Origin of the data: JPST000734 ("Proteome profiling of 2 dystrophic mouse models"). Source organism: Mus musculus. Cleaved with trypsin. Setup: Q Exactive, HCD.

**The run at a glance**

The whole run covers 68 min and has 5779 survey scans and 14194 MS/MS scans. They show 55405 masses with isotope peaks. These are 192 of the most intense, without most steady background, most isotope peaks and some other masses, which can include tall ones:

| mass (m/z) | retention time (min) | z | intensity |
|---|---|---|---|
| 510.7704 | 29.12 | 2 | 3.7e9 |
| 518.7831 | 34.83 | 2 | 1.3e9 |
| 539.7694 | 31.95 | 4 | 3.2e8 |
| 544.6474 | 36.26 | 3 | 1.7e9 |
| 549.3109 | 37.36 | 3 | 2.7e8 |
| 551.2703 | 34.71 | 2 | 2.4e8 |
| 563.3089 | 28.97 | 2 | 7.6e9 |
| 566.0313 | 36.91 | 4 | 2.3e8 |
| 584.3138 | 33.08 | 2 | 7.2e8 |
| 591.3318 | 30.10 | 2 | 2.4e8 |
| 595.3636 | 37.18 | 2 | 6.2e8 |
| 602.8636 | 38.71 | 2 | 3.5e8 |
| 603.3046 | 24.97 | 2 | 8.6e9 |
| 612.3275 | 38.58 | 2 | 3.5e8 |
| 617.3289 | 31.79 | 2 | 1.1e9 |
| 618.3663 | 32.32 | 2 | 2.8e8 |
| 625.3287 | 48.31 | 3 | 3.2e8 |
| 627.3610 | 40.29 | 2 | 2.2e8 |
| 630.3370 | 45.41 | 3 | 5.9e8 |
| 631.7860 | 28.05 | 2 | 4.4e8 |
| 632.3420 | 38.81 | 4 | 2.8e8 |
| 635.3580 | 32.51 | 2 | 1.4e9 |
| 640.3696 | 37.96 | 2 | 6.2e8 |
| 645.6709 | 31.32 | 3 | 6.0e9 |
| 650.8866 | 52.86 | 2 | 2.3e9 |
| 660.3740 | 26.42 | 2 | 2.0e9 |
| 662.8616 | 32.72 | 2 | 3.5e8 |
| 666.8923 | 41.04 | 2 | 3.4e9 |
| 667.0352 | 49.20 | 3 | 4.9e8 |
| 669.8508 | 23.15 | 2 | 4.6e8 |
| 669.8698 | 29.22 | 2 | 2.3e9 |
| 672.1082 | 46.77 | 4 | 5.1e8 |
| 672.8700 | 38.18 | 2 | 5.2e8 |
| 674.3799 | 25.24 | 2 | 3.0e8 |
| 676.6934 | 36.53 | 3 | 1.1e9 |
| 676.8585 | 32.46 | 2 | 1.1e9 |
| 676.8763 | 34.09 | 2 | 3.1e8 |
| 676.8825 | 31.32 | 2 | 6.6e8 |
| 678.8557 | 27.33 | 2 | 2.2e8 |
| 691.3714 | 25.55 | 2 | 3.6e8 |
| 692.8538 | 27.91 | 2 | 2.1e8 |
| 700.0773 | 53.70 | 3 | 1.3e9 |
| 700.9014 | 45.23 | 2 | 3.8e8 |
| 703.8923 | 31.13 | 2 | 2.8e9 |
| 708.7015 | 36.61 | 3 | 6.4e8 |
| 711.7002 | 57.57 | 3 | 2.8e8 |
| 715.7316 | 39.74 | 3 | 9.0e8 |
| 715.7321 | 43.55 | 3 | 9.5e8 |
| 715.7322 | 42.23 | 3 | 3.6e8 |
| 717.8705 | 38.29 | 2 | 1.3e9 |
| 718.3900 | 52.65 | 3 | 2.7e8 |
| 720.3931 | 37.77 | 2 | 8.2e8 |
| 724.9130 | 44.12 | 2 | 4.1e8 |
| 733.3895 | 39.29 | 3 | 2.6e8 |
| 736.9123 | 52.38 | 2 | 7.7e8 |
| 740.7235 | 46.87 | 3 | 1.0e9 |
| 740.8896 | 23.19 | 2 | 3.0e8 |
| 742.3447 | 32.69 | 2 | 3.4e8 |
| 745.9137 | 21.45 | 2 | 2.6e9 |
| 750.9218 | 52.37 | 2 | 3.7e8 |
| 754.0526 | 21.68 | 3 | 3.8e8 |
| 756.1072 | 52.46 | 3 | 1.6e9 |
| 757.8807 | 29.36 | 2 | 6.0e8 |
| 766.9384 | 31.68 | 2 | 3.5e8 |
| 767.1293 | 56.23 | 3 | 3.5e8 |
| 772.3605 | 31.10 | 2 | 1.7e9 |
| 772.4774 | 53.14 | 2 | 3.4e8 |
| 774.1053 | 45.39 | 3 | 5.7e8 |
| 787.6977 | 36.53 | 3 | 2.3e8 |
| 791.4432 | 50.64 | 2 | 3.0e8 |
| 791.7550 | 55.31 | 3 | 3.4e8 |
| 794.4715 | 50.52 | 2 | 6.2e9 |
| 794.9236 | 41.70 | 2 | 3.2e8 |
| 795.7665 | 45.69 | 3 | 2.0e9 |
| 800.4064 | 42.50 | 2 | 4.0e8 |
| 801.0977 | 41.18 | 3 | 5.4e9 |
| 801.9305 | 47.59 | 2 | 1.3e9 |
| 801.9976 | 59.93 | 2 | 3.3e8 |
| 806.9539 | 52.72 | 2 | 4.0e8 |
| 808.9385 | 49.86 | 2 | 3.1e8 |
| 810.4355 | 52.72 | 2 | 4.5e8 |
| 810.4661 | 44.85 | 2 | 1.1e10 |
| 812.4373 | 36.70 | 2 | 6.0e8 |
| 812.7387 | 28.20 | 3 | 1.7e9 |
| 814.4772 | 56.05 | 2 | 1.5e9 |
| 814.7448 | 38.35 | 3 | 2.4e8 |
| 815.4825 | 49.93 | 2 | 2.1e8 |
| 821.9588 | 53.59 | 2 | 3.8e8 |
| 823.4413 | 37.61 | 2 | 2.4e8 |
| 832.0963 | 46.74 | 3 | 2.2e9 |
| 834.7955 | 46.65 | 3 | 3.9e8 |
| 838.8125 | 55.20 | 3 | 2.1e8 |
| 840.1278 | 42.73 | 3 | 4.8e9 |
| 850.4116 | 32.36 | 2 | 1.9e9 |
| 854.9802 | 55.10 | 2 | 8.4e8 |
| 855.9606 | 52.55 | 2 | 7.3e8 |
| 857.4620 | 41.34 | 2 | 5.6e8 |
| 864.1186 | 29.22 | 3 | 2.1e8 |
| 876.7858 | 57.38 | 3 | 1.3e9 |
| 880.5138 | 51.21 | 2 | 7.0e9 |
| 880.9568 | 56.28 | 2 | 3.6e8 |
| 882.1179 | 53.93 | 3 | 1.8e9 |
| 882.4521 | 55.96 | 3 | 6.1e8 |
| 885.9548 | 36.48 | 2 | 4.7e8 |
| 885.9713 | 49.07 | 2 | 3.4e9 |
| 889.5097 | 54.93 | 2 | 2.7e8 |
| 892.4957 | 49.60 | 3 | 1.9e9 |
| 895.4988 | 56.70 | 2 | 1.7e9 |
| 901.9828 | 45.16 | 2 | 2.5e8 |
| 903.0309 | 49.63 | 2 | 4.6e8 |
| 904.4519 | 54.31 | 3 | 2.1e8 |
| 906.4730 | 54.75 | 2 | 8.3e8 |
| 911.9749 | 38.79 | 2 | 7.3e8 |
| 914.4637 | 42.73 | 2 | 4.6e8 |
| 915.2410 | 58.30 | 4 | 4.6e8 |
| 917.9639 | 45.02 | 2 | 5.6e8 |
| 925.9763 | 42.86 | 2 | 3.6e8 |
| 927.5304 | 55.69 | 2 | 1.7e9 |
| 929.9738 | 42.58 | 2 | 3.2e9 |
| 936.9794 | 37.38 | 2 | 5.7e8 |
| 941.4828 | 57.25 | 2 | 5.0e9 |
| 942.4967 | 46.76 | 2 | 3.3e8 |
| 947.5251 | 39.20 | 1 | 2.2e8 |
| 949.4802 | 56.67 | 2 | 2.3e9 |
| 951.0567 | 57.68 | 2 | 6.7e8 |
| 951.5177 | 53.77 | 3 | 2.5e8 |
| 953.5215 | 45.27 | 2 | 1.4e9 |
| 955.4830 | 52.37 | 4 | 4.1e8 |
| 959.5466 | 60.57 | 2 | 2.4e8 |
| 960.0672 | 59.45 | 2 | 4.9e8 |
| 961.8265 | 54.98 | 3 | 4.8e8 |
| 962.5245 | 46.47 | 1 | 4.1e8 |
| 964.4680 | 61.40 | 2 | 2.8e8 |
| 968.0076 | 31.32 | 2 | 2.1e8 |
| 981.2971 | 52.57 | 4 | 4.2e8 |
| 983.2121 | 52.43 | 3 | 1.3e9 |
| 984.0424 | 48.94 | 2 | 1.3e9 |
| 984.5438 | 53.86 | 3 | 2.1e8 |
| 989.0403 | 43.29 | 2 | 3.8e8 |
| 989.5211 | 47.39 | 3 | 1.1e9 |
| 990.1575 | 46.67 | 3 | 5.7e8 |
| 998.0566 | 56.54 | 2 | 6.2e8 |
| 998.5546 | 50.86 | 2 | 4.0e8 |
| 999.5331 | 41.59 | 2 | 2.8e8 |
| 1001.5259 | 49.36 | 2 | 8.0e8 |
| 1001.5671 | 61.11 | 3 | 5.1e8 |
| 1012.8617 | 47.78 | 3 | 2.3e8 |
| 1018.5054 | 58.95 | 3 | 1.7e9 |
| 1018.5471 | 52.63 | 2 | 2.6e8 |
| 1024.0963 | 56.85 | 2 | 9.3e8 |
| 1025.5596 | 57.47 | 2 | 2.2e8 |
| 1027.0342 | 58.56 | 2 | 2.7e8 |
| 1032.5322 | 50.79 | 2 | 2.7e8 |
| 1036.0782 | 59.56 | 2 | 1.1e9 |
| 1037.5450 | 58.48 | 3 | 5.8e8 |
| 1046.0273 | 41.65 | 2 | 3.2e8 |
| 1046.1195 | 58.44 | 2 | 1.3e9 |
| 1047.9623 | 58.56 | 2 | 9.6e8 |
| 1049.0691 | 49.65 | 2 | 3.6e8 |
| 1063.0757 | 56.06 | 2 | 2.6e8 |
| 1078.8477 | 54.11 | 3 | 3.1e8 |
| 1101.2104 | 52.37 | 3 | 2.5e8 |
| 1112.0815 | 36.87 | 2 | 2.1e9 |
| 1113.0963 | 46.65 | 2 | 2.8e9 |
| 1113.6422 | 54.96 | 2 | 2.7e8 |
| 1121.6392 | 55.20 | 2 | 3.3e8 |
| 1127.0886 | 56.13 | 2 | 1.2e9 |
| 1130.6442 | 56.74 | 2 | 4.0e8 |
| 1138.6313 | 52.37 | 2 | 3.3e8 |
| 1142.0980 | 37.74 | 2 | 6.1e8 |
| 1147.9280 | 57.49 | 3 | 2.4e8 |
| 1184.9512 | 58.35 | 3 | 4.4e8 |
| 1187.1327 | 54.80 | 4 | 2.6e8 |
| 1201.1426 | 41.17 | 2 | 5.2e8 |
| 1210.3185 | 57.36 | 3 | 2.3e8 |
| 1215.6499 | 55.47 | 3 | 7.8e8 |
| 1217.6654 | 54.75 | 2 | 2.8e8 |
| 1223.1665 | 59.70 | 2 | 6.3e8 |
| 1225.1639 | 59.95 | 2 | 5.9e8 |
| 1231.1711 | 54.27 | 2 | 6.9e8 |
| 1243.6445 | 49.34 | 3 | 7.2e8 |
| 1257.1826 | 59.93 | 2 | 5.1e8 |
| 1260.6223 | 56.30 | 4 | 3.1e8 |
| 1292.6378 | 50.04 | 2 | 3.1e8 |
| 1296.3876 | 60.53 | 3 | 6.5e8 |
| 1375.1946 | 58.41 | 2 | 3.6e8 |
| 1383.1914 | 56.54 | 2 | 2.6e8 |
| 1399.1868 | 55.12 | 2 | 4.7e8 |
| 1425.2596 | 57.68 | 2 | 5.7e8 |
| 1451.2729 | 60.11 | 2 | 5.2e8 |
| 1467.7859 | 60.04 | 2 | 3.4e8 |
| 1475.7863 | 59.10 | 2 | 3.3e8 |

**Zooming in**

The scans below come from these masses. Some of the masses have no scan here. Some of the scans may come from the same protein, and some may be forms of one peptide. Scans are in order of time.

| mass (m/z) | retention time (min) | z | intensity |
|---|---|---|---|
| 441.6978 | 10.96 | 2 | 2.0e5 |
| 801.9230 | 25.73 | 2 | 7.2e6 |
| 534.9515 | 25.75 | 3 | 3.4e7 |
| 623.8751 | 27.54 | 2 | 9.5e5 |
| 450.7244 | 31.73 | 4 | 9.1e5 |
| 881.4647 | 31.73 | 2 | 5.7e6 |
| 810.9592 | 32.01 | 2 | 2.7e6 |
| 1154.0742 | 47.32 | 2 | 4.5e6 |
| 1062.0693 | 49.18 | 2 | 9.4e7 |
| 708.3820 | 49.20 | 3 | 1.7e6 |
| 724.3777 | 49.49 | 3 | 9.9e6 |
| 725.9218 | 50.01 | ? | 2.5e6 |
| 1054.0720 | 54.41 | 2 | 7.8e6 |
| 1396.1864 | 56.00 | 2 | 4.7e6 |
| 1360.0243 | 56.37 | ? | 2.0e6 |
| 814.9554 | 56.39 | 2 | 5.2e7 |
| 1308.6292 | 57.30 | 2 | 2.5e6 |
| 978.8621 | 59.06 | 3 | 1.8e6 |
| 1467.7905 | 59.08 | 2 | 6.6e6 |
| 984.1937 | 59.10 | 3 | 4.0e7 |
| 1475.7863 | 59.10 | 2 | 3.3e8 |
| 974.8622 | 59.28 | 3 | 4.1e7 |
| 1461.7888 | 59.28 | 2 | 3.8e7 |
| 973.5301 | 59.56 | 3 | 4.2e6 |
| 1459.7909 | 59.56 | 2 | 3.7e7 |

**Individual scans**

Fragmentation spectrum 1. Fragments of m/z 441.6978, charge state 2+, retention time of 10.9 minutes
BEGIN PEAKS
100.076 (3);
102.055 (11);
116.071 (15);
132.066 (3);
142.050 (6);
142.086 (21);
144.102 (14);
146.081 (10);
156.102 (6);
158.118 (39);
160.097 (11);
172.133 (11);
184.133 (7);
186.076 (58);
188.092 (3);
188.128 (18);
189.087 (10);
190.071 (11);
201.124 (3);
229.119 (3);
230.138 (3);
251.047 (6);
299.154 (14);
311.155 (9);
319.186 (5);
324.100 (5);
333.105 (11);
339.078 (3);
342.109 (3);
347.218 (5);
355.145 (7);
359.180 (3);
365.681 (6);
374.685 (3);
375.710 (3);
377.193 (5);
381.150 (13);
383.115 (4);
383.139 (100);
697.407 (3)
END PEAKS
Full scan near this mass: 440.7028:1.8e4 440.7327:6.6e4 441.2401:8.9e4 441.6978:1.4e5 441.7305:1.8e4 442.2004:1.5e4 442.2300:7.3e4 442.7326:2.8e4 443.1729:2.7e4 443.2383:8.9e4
Best hit: unidentified

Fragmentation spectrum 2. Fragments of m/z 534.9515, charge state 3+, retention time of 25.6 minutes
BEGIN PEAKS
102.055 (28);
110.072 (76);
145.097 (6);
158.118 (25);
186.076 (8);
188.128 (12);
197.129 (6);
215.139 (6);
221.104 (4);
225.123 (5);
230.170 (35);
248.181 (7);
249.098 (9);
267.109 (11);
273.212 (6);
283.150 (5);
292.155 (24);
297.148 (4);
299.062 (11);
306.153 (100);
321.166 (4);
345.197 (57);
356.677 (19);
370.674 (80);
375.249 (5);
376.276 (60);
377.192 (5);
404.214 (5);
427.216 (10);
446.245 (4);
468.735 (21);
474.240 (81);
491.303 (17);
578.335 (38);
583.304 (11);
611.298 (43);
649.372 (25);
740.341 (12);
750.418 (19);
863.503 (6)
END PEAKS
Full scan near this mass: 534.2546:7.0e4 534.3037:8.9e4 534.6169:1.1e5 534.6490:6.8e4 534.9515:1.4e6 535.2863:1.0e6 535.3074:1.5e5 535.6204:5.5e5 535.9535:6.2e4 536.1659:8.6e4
Best hit: (tmt)-N(deam)EHELTASDK(tmt)
Match probability: 0.99
Not ruled out: none
From: Titin (Ttn, A2ASS6)
Peak assignments:
376.276,y1
491.303,y2
578.335,y3
649.372,y4
750.418,y5
863.503,y6
345.197,b1
474.240,b2
611.298,b3
306.153,b3^2
740.341,b4
370.674,b4^2
427.216,b5^2
297.148,b3-18^2
468.735,b6-18^2
446.245,a2
583.304,a3
197.129,LT-18 internal
215.139,LT internal
249.098,EH-18 internal
267.109,EH internal
102.055,Imm-E
110.072,Imm-H
230.170,tag ion

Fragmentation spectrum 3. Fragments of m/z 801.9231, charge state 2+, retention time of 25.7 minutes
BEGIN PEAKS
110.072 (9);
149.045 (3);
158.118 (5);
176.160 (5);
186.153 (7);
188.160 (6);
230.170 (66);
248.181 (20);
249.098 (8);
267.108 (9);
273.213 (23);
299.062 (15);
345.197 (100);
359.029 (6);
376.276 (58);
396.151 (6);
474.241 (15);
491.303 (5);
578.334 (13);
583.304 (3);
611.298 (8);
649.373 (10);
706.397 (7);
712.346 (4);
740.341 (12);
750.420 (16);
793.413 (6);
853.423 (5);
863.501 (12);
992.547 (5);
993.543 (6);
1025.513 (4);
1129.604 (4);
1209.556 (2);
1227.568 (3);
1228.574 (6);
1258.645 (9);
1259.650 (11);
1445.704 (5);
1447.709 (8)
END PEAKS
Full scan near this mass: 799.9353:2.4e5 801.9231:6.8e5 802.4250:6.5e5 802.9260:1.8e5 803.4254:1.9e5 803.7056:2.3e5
Same neutral mass as scan 2, at another charge and at about the same time. Shared peaks include scan 2's b3, b4, y1, y2, y3, y4, y5 and y6.
Best hit: (tmt)-N(deam)EHELTASDK(tmt)
Match probability: 0.99
Not ruled out: none
From: Titin (Ttn, A2ASS6)
Peak assignments:
376.276,y1
491.303,y2
578.334,y3
649.373,y4
750.420,y5
863.501,y6
992.547,y7
1129.604,y8
1258.645,y9
345.197,b1
474.241,b2
611.298,b3
740.341,b4
853.423,b5
1025.513,b7
1227.568,b9
1209.556,b9-18
583.304,a3
712.346,a4
793.413,parent-17^2
249.098,EH-18 internal
267.108,EH internal
396.151,EHE internal
110.072,Imm-H
230.170,tag ion
993.543,y7+i
1259.650,y9+i

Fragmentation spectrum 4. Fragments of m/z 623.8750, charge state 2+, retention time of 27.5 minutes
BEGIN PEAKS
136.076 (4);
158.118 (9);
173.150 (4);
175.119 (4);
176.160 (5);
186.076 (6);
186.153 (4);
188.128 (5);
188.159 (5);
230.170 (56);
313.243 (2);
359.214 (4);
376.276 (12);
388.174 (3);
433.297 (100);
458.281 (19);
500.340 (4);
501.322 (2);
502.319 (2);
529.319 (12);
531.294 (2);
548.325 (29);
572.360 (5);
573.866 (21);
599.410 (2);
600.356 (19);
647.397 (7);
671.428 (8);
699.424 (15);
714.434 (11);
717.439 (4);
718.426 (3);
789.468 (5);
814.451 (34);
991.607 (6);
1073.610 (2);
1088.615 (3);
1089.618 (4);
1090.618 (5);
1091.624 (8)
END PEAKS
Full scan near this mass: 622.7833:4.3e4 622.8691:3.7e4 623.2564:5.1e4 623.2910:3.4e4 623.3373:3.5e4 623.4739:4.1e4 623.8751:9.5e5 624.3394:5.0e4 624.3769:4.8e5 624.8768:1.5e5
Best hit: (tmt)-K(succ)AAVDGK(tmt)
Match probability: 0.90
Not ruled out: none
From: Titin (Ttn, A2ASS6) (or a close relative)
Peak assignments:
376.276,y1
433.297,y2
548.325,y3
647.397,y4
718.426,y5
789.468,y6
458.281,b1
529.319,b2
600.356,b3
699.424,b4
814.451,b5
531.294,y3-17
501.322,a2
572.360,a3
671.428,a4
230.170,tag ion

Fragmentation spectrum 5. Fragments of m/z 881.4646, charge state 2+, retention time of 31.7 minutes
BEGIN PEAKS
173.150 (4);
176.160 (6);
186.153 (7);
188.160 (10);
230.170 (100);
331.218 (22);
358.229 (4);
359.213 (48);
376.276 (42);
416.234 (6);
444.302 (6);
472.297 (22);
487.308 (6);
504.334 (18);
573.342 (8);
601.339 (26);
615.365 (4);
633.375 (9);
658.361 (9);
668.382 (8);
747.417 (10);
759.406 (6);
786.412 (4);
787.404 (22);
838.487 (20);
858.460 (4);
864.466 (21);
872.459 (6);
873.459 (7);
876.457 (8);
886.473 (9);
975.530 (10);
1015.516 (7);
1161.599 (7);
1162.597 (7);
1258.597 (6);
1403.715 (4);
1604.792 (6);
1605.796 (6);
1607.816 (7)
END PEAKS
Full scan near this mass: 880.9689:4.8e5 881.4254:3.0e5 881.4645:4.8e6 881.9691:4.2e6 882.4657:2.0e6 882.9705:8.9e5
Best hit: (tmt)-ELEGEVENEQK(tmt)
Match probability: 0.99
Not ruled out: none
From: Myosin-1 (Myh1, Q5SX40) (or a close relative)
Peak assignments:
376.276,y1
504.334,y2
633.375,y3
747.417,y4
876.457,y5
975.530,y6
1161.599,y8
1403.715,y10
359.213,b1
472.297,b2
601.339,b3
658.361,b4
787.404,b5
886.473,b6
1015.516,b7
1258.597,b9
487.308,y2-17
615.365,y3-18
858.460,y5-18
331.218,a1
444.302,a2
573.342,a3
759.406,a5
872.459,parent-18^2
230.170,tag ion
1162.597,y8+i

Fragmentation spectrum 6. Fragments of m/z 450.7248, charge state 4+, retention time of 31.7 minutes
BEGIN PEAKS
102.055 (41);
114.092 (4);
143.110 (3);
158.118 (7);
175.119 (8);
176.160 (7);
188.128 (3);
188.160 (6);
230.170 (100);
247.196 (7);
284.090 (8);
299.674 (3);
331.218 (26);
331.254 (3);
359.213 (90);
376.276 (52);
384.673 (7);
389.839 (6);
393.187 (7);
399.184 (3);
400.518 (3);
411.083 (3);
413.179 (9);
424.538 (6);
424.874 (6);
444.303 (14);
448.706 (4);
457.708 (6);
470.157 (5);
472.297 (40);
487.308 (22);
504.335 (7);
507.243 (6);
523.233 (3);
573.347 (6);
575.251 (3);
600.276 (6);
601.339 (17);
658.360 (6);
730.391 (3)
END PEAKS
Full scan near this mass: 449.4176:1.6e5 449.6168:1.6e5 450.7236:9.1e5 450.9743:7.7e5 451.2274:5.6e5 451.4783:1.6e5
Compared with scan 5, the neutral mass is about 37.96 Da heavier. Recurring here: scan 5's b1, b2, b3, b4, y1 and y2.
Best hit: (tmt)-ELEGEVENEQK(tmt) + a calcium ion in place of two protons (+37.947 Da) (site open)
Match probability: 0.90
Not ruled out: none
From: Myosin-1 (Myh1, Q5SX40) (or a close relative)
Peak assignments:
376.276,y1
504.335,y2
393.187,y4^2
457.708,y5^2
507.243,y6^2
600.276,y8^2
359.213,b1
472.297,b2
601.339,b3
658.360,b4
487.308,y2-17
384.673,y4-17^2
448.706,y5-18^2
331.218,a1
444.303,a2
573.347,a3
411.083,ENE(ca) internal
102.055,Imm-E
230.170,tag ion

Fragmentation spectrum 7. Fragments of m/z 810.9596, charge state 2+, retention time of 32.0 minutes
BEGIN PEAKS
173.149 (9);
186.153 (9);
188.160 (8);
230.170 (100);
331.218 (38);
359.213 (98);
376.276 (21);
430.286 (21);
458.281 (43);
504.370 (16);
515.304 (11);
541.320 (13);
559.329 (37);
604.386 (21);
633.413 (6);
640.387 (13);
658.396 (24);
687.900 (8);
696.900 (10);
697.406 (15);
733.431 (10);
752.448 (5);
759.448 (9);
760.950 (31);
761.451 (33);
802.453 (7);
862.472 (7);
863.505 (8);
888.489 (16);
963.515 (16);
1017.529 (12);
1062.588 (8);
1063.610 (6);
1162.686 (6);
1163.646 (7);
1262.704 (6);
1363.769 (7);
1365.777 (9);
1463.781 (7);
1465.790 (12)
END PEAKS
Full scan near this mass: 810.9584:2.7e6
Best hit: (tmt)-EVTVTEEK(succ)K(tmt)
Match probability: 0.90
Not ruled out: none
From: Titin (Ttn, A2ASS6)
Peak assignments:
376.276,y1
604.386,y2
733.431,y3
862.472,y4
963.515,y5
1062.588,y6
1163.646,y7
1262.704,y8
359.213,b1
458.281,b2
559.329,b3
658.396,b4
759.448,b5
888.489,b6
1017.529,b7
541.320,b3-18
640.387,b4-18
331.218,a1
430.286,a2
230.170,tag ion

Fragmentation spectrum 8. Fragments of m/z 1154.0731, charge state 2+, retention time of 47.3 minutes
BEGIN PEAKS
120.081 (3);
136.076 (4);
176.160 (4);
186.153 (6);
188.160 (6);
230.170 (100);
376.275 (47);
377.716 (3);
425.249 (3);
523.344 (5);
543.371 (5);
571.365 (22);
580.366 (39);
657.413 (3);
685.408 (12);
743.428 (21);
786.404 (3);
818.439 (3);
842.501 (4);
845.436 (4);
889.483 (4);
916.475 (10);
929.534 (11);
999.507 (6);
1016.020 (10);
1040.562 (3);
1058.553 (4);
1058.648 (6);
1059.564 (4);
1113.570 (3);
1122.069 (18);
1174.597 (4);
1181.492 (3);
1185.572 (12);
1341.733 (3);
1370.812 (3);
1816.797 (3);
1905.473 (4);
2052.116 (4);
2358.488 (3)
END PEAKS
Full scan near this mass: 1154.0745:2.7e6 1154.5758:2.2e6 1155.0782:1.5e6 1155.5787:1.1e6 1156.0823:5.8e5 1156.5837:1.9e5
Best hit: (tmt)-IK(succ)NC(cam)AM(ox)ADESVYGFK(tmt)
Match probability: 0.90
Not ruled out: none
From: Titin (Ttn, A2ASS6)
Peak assignments:
376.275,y1
523.344,y2
580.366,y3
743.428,y4
842.501,y5
929.534,y6
571.365,b2
685.408,b3
845.436,b4
916.475,b5
1040.562,y7-18
999.507,b6-64
1185.572,b8-64
543.371,a2
657.413,a3
1122.069,parent-64^2
120.081,Imm-F
136.076,Imm-Y
230.170,tag ion

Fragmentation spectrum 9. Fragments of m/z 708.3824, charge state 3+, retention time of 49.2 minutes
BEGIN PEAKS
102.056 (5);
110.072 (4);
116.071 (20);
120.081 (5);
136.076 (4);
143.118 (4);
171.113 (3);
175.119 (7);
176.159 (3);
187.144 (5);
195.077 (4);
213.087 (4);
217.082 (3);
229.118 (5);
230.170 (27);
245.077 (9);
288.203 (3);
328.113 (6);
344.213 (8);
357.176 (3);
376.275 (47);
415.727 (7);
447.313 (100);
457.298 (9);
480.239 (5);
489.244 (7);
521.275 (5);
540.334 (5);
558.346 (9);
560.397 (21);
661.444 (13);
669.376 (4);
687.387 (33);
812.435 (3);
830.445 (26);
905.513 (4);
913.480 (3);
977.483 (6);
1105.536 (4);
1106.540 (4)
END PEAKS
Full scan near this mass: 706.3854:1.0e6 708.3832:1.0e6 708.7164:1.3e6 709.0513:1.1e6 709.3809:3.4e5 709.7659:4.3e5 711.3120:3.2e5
Best hit: (tmt)-NLTEE(me)M(ox)AGLDETIAK(tmt)
Match probability: 0.90
Not ruled out: none
From: Myosin-1 (Myh1, Q5SX40) (or a close relative)
Peak assignments:
376.275,y1
447.313,y2
560.397,y3
661.444,y4
905.513,y6
344.213,b1
457.298,b2
558.346,b3
687.387,b4
830.445,b5
977.483,b6
1105.536,b8
540.334,b3-18
669.376,b4-18
812.435,b5-18
913.480,b6-64
143.118,GL-28 internal
171.113,GL internal
217.082,DE-28 internal
229.118,LD internal
245.077,DE internal
357.176,AGLD internal
102.056,Imm-E
230.170,tag ion
1106.540,b8+i

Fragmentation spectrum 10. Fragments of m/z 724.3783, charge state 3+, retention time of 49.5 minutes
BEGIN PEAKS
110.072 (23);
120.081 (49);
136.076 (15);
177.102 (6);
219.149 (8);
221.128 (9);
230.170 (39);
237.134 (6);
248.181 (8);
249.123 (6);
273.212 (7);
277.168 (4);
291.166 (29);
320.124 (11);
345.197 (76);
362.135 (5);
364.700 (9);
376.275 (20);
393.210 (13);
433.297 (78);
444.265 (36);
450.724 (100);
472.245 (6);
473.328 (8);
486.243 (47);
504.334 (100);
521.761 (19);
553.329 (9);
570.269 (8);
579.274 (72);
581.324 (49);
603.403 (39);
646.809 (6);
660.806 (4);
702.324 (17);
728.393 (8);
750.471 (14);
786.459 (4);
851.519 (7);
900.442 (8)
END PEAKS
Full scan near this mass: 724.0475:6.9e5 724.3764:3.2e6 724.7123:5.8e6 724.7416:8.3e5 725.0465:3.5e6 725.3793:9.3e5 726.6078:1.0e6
Best hit: (tmt)-N(deam)VHFGDAADYTFVAGK(tmt)
Match probability: 0.99
Not ruled out: none
From: Titin (Ttn, A2ASS6)
Peak assignments:
376.275,y1
433.297,y2
504.334,y3
603.403,y4
750.471,y5
851.519,y6
345.197,b1
444.265,b2
581.324,b3
291.166,b3^2
728.393,b4
364.700,b4^2
393.210,b5^2
900.442,b6
450.724,b6^2
486.243,b7^2
521.761,b8^2
579.274,b9^2
660.806,b10^2
570.269,b9-18^2
702.324,b11-18^2
553.329,a3
221.128,TF-28 internal
237.134,VH internal
249.123,TF internal
320.124,FGD internal
110.072,Imm-H
120.081,Imm-F
136.076,Imm-Y
230.170,tag ion

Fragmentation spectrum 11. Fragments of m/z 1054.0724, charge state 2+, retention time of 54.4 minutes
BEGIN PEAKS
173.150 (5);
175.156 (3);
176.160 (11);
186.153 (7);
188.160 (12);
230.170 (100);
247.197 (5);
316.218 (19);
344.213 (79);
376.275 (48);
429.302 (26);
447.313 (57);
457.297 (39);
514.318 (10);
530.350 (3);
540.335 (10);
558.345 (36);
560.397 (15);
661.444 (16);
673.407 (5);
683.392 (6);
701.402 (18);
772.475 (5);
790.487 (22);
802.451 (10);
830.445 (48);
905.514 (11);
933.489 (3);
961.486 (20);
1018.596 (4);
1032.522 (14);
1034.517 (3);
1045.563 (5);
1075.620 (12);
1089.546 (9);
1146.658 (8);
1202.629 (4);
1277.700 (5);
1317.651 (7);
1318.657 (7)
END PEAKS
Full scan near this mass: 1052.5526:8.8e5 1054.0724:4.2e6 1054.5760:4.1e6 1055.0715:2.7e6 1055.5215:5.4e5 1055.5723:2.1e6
Against scan 9, this peptide measures about 16.00 Da lighter. The peaks in common include scan 9's b2, b3, b5, y1, y2, y3, y4 and y6. Moved by the same mass: scan 9's b6 to 961.486, b8 to 1089.546.
Best hit: (tmt)-NLTE(me)EMAGLDETIAK(tmt)
Match probability: 0.90
Not ruled out: none
From: Myosin-1 (Myh1, Q5SX40) (or a close relative)
Peak assignments:
376.275,y1
447.313,y2
560.397,y3
661.444,y4
790.487,y5
905.514,y6
1018.596,y7
1075.620,y8
1146.658,y9
1277.700,y10
344.213,b1
457.297,b2
558.345,b3
701.402,b4
830.445,b5
961.486,b6
1032.522,b7
1089.546,b8
1202.629,b9
1317.651,b10
772.475,y5-18
540.335,b3-18
683.392,b4-18
316.218,a1
429.302,a2
530.350,a3
673.407,a4
802.451,a5
933.489,a6
1045.563,parent-17^2
230.170,tag ion
1318.657,b10+i

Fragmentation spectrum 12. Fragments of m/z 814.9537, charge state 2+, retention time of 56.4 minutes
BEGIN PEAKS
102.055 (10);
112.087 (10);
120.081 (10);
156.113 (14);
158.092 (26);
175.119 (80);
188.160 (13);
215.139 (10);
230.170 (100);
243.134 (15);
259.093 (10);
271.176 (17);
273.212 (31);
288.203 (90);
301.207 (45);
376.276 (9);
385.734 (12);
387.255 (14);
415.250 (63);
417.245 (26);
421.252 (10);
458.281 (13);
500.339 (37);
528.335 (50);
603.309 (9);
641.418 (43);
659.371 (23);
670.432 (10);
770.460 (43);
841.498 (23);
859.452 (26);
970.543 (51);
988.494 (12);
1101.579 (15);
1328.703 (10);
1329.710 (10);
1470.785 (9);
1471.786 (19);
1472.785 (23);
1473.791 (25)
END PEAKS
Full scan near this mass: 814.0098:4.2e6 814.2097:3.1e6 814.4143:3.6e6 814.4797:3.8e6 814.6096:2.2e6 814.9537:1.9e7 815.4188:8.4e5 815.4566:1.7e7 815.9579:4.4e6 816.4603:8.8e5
Best hit: (tmt)-ANLLQ(deam)AEIEELR
Match probability: 0.99
Not ruled out: none
From: Myosin-1 (Myh1, Q5SX40) (or a close relative)
Peak assignments:
175.119,y1
288.203,y2
417.245,y3
659.371,y5
859.452,y7
988.494,y8
1101.579,y9
1328.703,y11
301.207,b1
415.250,b2
528.335,b3
641.418,b4
770.460,b5
841.498,b6
970.543,b7
158.092,y1-17
271.176,y2-17
273.212,a1
387.255,a2
500.339,a3
215.139,LQ(deam)-28 internal
243.134,LQ(deam) internal
259.093,EE internal
102.055,Imm-E
112.087,Imm-R-17
230.170,tag ion
1329.710,y11+i

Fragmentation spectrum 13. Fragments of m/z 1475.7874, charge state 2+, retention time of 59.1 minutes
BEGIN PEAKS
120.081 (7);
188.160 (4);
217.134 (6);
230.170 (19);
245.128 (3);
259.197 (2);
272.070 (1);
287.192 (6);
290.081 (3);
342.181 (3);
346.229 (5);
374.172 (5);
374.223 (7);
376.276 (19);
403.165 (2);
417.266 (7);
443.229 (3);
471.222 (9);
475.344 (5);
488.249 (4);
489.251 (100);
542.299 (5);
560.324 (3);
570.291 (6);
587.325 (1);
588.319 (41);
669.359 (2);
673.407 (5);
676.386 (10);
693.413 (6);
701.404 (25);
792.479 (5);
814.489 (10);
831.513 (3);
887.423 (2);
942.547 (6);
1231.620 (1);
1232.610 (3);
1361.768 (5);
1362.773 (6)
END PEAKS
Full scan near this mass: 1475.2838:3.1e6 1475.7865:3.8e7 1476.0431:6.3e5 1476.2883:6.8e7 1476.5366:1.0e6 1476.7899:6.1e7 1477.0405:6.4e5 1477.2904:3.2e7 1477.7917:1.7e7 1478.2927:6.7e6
Best hit: (tmt)-GSDVILQC(cam)EISGTPPFEVVW(diox)VK(tmt)
Match probability: 0.90
Not ruled out: none
From: Titin (Ttn, A2ASS6)
Peak assignments:
376.276,y1
475.344,y2
693.413,y3
792.479,y4
1361.768,y9
287.192,b1
374.223,b2
489.251,b3
588.319,b4
701.404,b5
814.489,b6
942.547,b7
1231.620,b9
676.386,y3-17
259.197,a1
346.229,a2
560.324,a4
673.407,a5
217.134,PF-28 internal
245.128,PF internal
272.070,C(cam)E-18 internal
290.081,C(cam)E internal
342.181,PPF internal
374.172,PFE internal
403.165,C(cam)EI internal
443.229,TPPF internal
471.222,PPFE internal
570.291,PPFEV internal
669.359,PPFEVV internal
120.081,Imm-F
230.170,tag ion
1362.773,y9+i

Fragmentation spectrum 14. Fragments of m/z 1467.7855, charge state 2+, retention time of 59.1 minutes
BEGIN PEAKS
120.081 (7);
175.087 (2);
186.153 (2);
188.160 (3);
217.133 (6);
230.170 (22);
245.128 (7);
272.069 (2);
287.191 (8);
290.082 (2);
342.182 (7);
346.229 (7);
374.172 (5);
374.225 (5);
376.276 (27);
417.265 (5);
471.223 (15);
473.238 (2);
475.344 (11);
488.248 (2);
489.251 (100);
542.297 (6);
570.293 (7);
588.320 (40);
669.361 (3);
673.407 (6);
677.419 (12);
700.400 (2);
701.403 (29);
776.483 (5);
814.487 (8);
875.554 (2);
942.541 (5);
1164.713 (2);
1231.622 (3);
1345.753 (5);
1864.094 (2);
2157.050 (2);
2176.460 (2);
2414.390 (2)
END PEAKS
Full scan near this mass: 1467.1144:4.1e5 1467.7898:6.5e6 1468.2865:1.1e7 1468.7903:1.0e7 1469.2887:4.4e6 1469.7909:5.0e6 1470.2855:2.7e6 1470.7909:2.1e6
Compared with scan 13, the neutral mass is about 16.00 Da lighter. Recurring here: scan 13's b3, b4, b5, b6, b7, b9, y1 and y2. Shifted by that mass: that scan's y3 to 677.419, y4 to 776.483.
Best hit: (tmt)-GSDVILQC(cam)EISGTPPFEVVW(ox)VK(tmt)
Match probability: 0.90
Not ruled out: none
From: Titin (Ttn, A2ASS6)
Peak assignments:
376.276,y1
475.344,y2
677.419,y3
776.483,y4
875.554,y5
287.191,b1
374.225,b2
489.251,b3
588.320,b4
701.403,b5
814.487,b6
942.541,b7
1231.622,b9
346.229,a2
673.407,a5
217.133,PF-28 internal
245.128,PF internal
272.069,C(cam)E-18 internal
290.082,C(cam)E internal
342.182,PPF internal
374.172,PFE internal
471.223,PPFE internal
473.238,PFEV internal
570.293,PPFEV internal
669.361,PPFEVV internal
120.081,Imm-F
230.170,tag ion

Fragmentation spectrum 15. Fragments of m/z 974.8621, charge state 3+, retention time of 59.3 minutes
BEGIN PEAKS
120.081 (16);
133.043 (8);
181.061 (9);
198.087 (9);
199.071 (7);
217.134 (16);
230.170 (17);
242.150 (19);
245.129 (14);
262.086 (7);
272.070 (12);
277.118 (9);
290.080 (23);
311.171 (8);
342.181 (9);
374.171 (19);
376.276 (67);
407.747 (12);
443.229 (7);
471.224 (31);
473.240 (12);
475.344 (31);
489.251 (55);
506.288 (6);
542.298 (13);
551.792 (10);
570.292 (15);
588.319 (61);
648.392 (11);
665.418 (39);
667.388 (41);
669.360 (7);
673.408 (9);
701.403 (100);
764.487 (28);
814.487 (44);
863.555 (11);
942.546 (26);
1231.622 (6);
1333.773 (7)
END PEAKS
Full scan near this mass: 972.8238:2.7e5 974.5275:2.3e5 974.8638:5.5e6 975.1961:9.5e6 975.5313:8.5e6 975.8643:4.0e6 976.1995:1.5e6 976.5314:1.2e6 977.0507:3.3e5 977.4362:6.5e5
Relative to scan 14, the neutral mass is about 11.99 Da lighter. Shared peaks include scan 14's b3, b4, b5, b6, b7, b9, y1 and y2. Moved by the same mass: that scan's y3 to 665.418, y4 to 764.487, y5 to 863.555.
Best hit: (tmt)-GSDVILQC(cam)EISGTPPFEVVW(kyn)VK(tmt)
Match probability: 0.90
Not ruled out: none
From: Titin (Ttn, A2ASS6)
Peak assignments:
376.276,y1
475.344,y2
665.418,y3
764.487,y4
863.555,y5
1333.773,y9
667.388,y9^2
489.251,b3
588.319,b4
701.403,b5
814.487,b6
942.546,b7
1231.622,b9
648.392,y3-17
673.408,a5
217.134,PF-28 internal
242.150,LQ internal
245.129,PF internal
262.086,C(cam)E-28 internal
272.070,C(cam)E-18 internal
277.118,FE internal
290.080,C(cam)E internal
342.181,PPF internal
374.171,PFE internal
443.229,TPPF internal
471.224,PPFE internal
473.240,PFEV internal
570.292,PPFEV internal
669.360,PPFEVV internal
120.081,Imm-F
133.043,Imm-C(cam)
230.170,tag ion

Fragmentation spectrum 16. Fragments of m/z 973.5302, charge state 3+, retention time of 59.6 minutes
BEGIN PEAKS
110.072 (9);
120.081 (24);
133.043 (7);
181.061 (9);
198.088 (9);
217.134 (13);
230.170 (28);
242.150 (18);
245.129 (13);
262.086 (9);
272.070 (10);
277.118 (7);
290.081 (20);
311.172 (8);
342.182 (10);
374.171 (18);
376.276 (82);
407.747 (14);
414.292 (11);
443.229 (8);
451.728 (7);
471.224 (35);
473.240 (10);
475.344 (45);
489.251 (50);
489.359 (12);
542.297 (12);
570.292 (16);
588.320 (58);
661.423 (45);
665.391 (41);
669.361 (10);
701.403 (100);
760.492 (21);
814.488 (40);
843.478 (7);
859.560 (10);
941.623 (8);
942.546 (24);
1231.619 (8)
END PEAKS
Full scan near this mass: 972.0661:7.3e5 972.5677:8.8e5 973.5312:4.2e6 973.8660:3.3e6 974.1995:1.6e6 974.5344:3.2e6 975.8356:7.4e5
Against scan 15, the neutral mass is about 4.00 Da lighter. Shared peaks include scan 15's b3, b4, b5, b6, b7, b9, y1 and y2. Moved by the same mass, divided by the ion's charge: scan 15's y3 to 661.423, y4 to 760.492, y5 to 859.560, y9^2 to 665.391.
Best hit: (tmt)-GSDVILQC(cam)EISGTPPFEVVWVK(tmt)
Match probability: 0.99
Not ruled out: none
From: Titin (Ttn, A2ASS6)
Peak assignments:
376.276,y1
475.344,y2
661.423,y3
760.492,y4
859.560,y5
665.391,y9^2
489.251,b3
588.320,b4
701.403,b5
814.488,b6
942.546,b7
1231.619,b9
217.134,PF-28 internal
242.150,LQ internal
245.129,PF internal
262.086,C(cam)E-28 internal
272.070,C(cam)E-18 internal
277.118,FE internal
290.081,C(cam)E internal
342.182,PPF internal
374.171,PFE internal
443.229,TPPF internal
471.224,PPFE internal
473.240,PFEV internal
570.292,PPFEV internal
669.361,PPFEVV internal
120.081,Imm-F
133.043,Imm-C(cam)
230.170,tag ion

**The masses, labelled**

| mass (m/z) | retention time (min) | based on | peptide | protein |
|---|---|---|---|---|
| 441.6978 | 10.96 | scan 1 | unlabelled | - |
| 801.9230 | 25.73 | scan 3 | (tmt)-N(deam)EHELTASDK(tmt) | Ttn |
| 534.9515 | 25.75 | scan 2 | (tmt)-N(deam)EHELTASDK(tmt) | Ttn |
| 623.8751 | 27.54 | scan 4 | (tmt)-K(succ)AAVDGK(tmt) | Ttn (or a close relative) |
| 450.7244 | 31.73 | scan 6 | (tmt)-ELEGEVENEQK(tmt) plus a calcium ion in place of two protons (+37.947 Da), site not determined | Myh1 (or a close relative) |
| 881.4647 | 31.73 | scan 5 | (tmt)-ELEGEVENEQK(tmt) | Myh1 (or a close relative) |
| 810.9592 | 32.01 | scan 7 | (tmt)-EVTVTEEK(succ)K(tmt) | Ttn |
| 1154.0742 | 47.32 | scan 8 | (tmt)-IK(succ)NC(cam)AM(ox)ADESVYGFK(tmt) | Ttn |
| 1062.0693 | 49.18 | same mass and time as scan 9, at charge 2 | (tmt)-NLTEE(me)M(ox)AGLDETIAK(tmt) | Myh1 (or a close relative) |
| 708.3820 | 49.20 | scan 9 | (tmt)-NLTEE(me)M(ox)AGLDETIAK(tmt) | Myh1 (or a close relative) |
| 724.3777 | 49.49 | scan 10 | (tmt)-N(deam)VHFGDAADYTFVAGK(tmt) | Ttn |
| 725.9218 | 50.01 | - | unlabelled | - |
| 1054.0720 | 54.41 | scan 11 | (tmt)-NLTE(me)EMAGLDETIAK(tmt) | Myh1 (or a close relative) |
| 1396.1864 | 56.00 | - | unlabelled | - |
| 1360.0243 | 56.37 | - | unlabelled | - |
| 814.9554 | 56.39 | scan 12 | (tmt)-ANLLQ(deam)AEIEELR | Myh1 (or a close relative) |
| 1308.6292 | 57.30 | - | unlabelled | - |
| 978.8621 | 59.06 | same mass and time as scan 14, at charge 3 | (tmt)-GSDVILQC(cam)EISGTPPFEVVW(ox)VK(tmt) | Ttn |
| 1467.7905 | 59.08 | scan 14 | (tmt)-GSDVILQC(cam)EISGTPPFEVVW(ox)VK(tmt) | Ttn |
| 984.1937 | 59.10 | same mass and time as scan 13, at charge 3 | (tmt)-GSDVILQC(cam)EISGTPPFEVVW(diox)VK(tmt) | Ttn |
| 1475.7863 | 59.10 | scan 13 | (tmt)-GSDVILQC(cam)EISGTPPFEVVW(diox)VK(tmt) | Ttn |
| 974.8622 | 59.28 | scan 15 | (tmt)-GSDVILQC(cam)EISGTPPFEVVW(kyn)VK(tmt) | Ttn |
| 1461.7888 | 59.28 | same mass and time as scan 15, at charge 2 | (tmt)-GSDVILQC(cam)EISGTPPFEVVW(kyn)VK(tmt) | Ttn |
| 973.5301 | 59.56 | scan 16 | (tmt)-GSDVILQC(cam)EISGTPPFEVVWVK(tmt) | Ttn |
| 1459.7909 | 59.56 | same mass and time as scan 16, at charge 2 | (tmt)-GSDVILQC(cam)EISGTPPFEVVWVK(tmt) | Ttn |

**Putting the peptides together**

- Scans 2, 3, 4, 7, 8, 10, 13, 14, 15 and 16: 6 peptides of Titin (Ttn, A2ASS6). These scans cover residues 2772-2786, 3035-3050, 6348-6357, 7360-7381, 9335-9341 and 10592-10600 of its 35213 residues. 1 of the peptides could also come from a close relative.
- Scans 5, 6, 9, 11 and 12: 3 peptides of Myosin-1 (Myh1, Q5SX40). These scans cover residues 984-998, 1685-1696 and 1828-1838 of its 1942 residues. Each could also come from a close relative.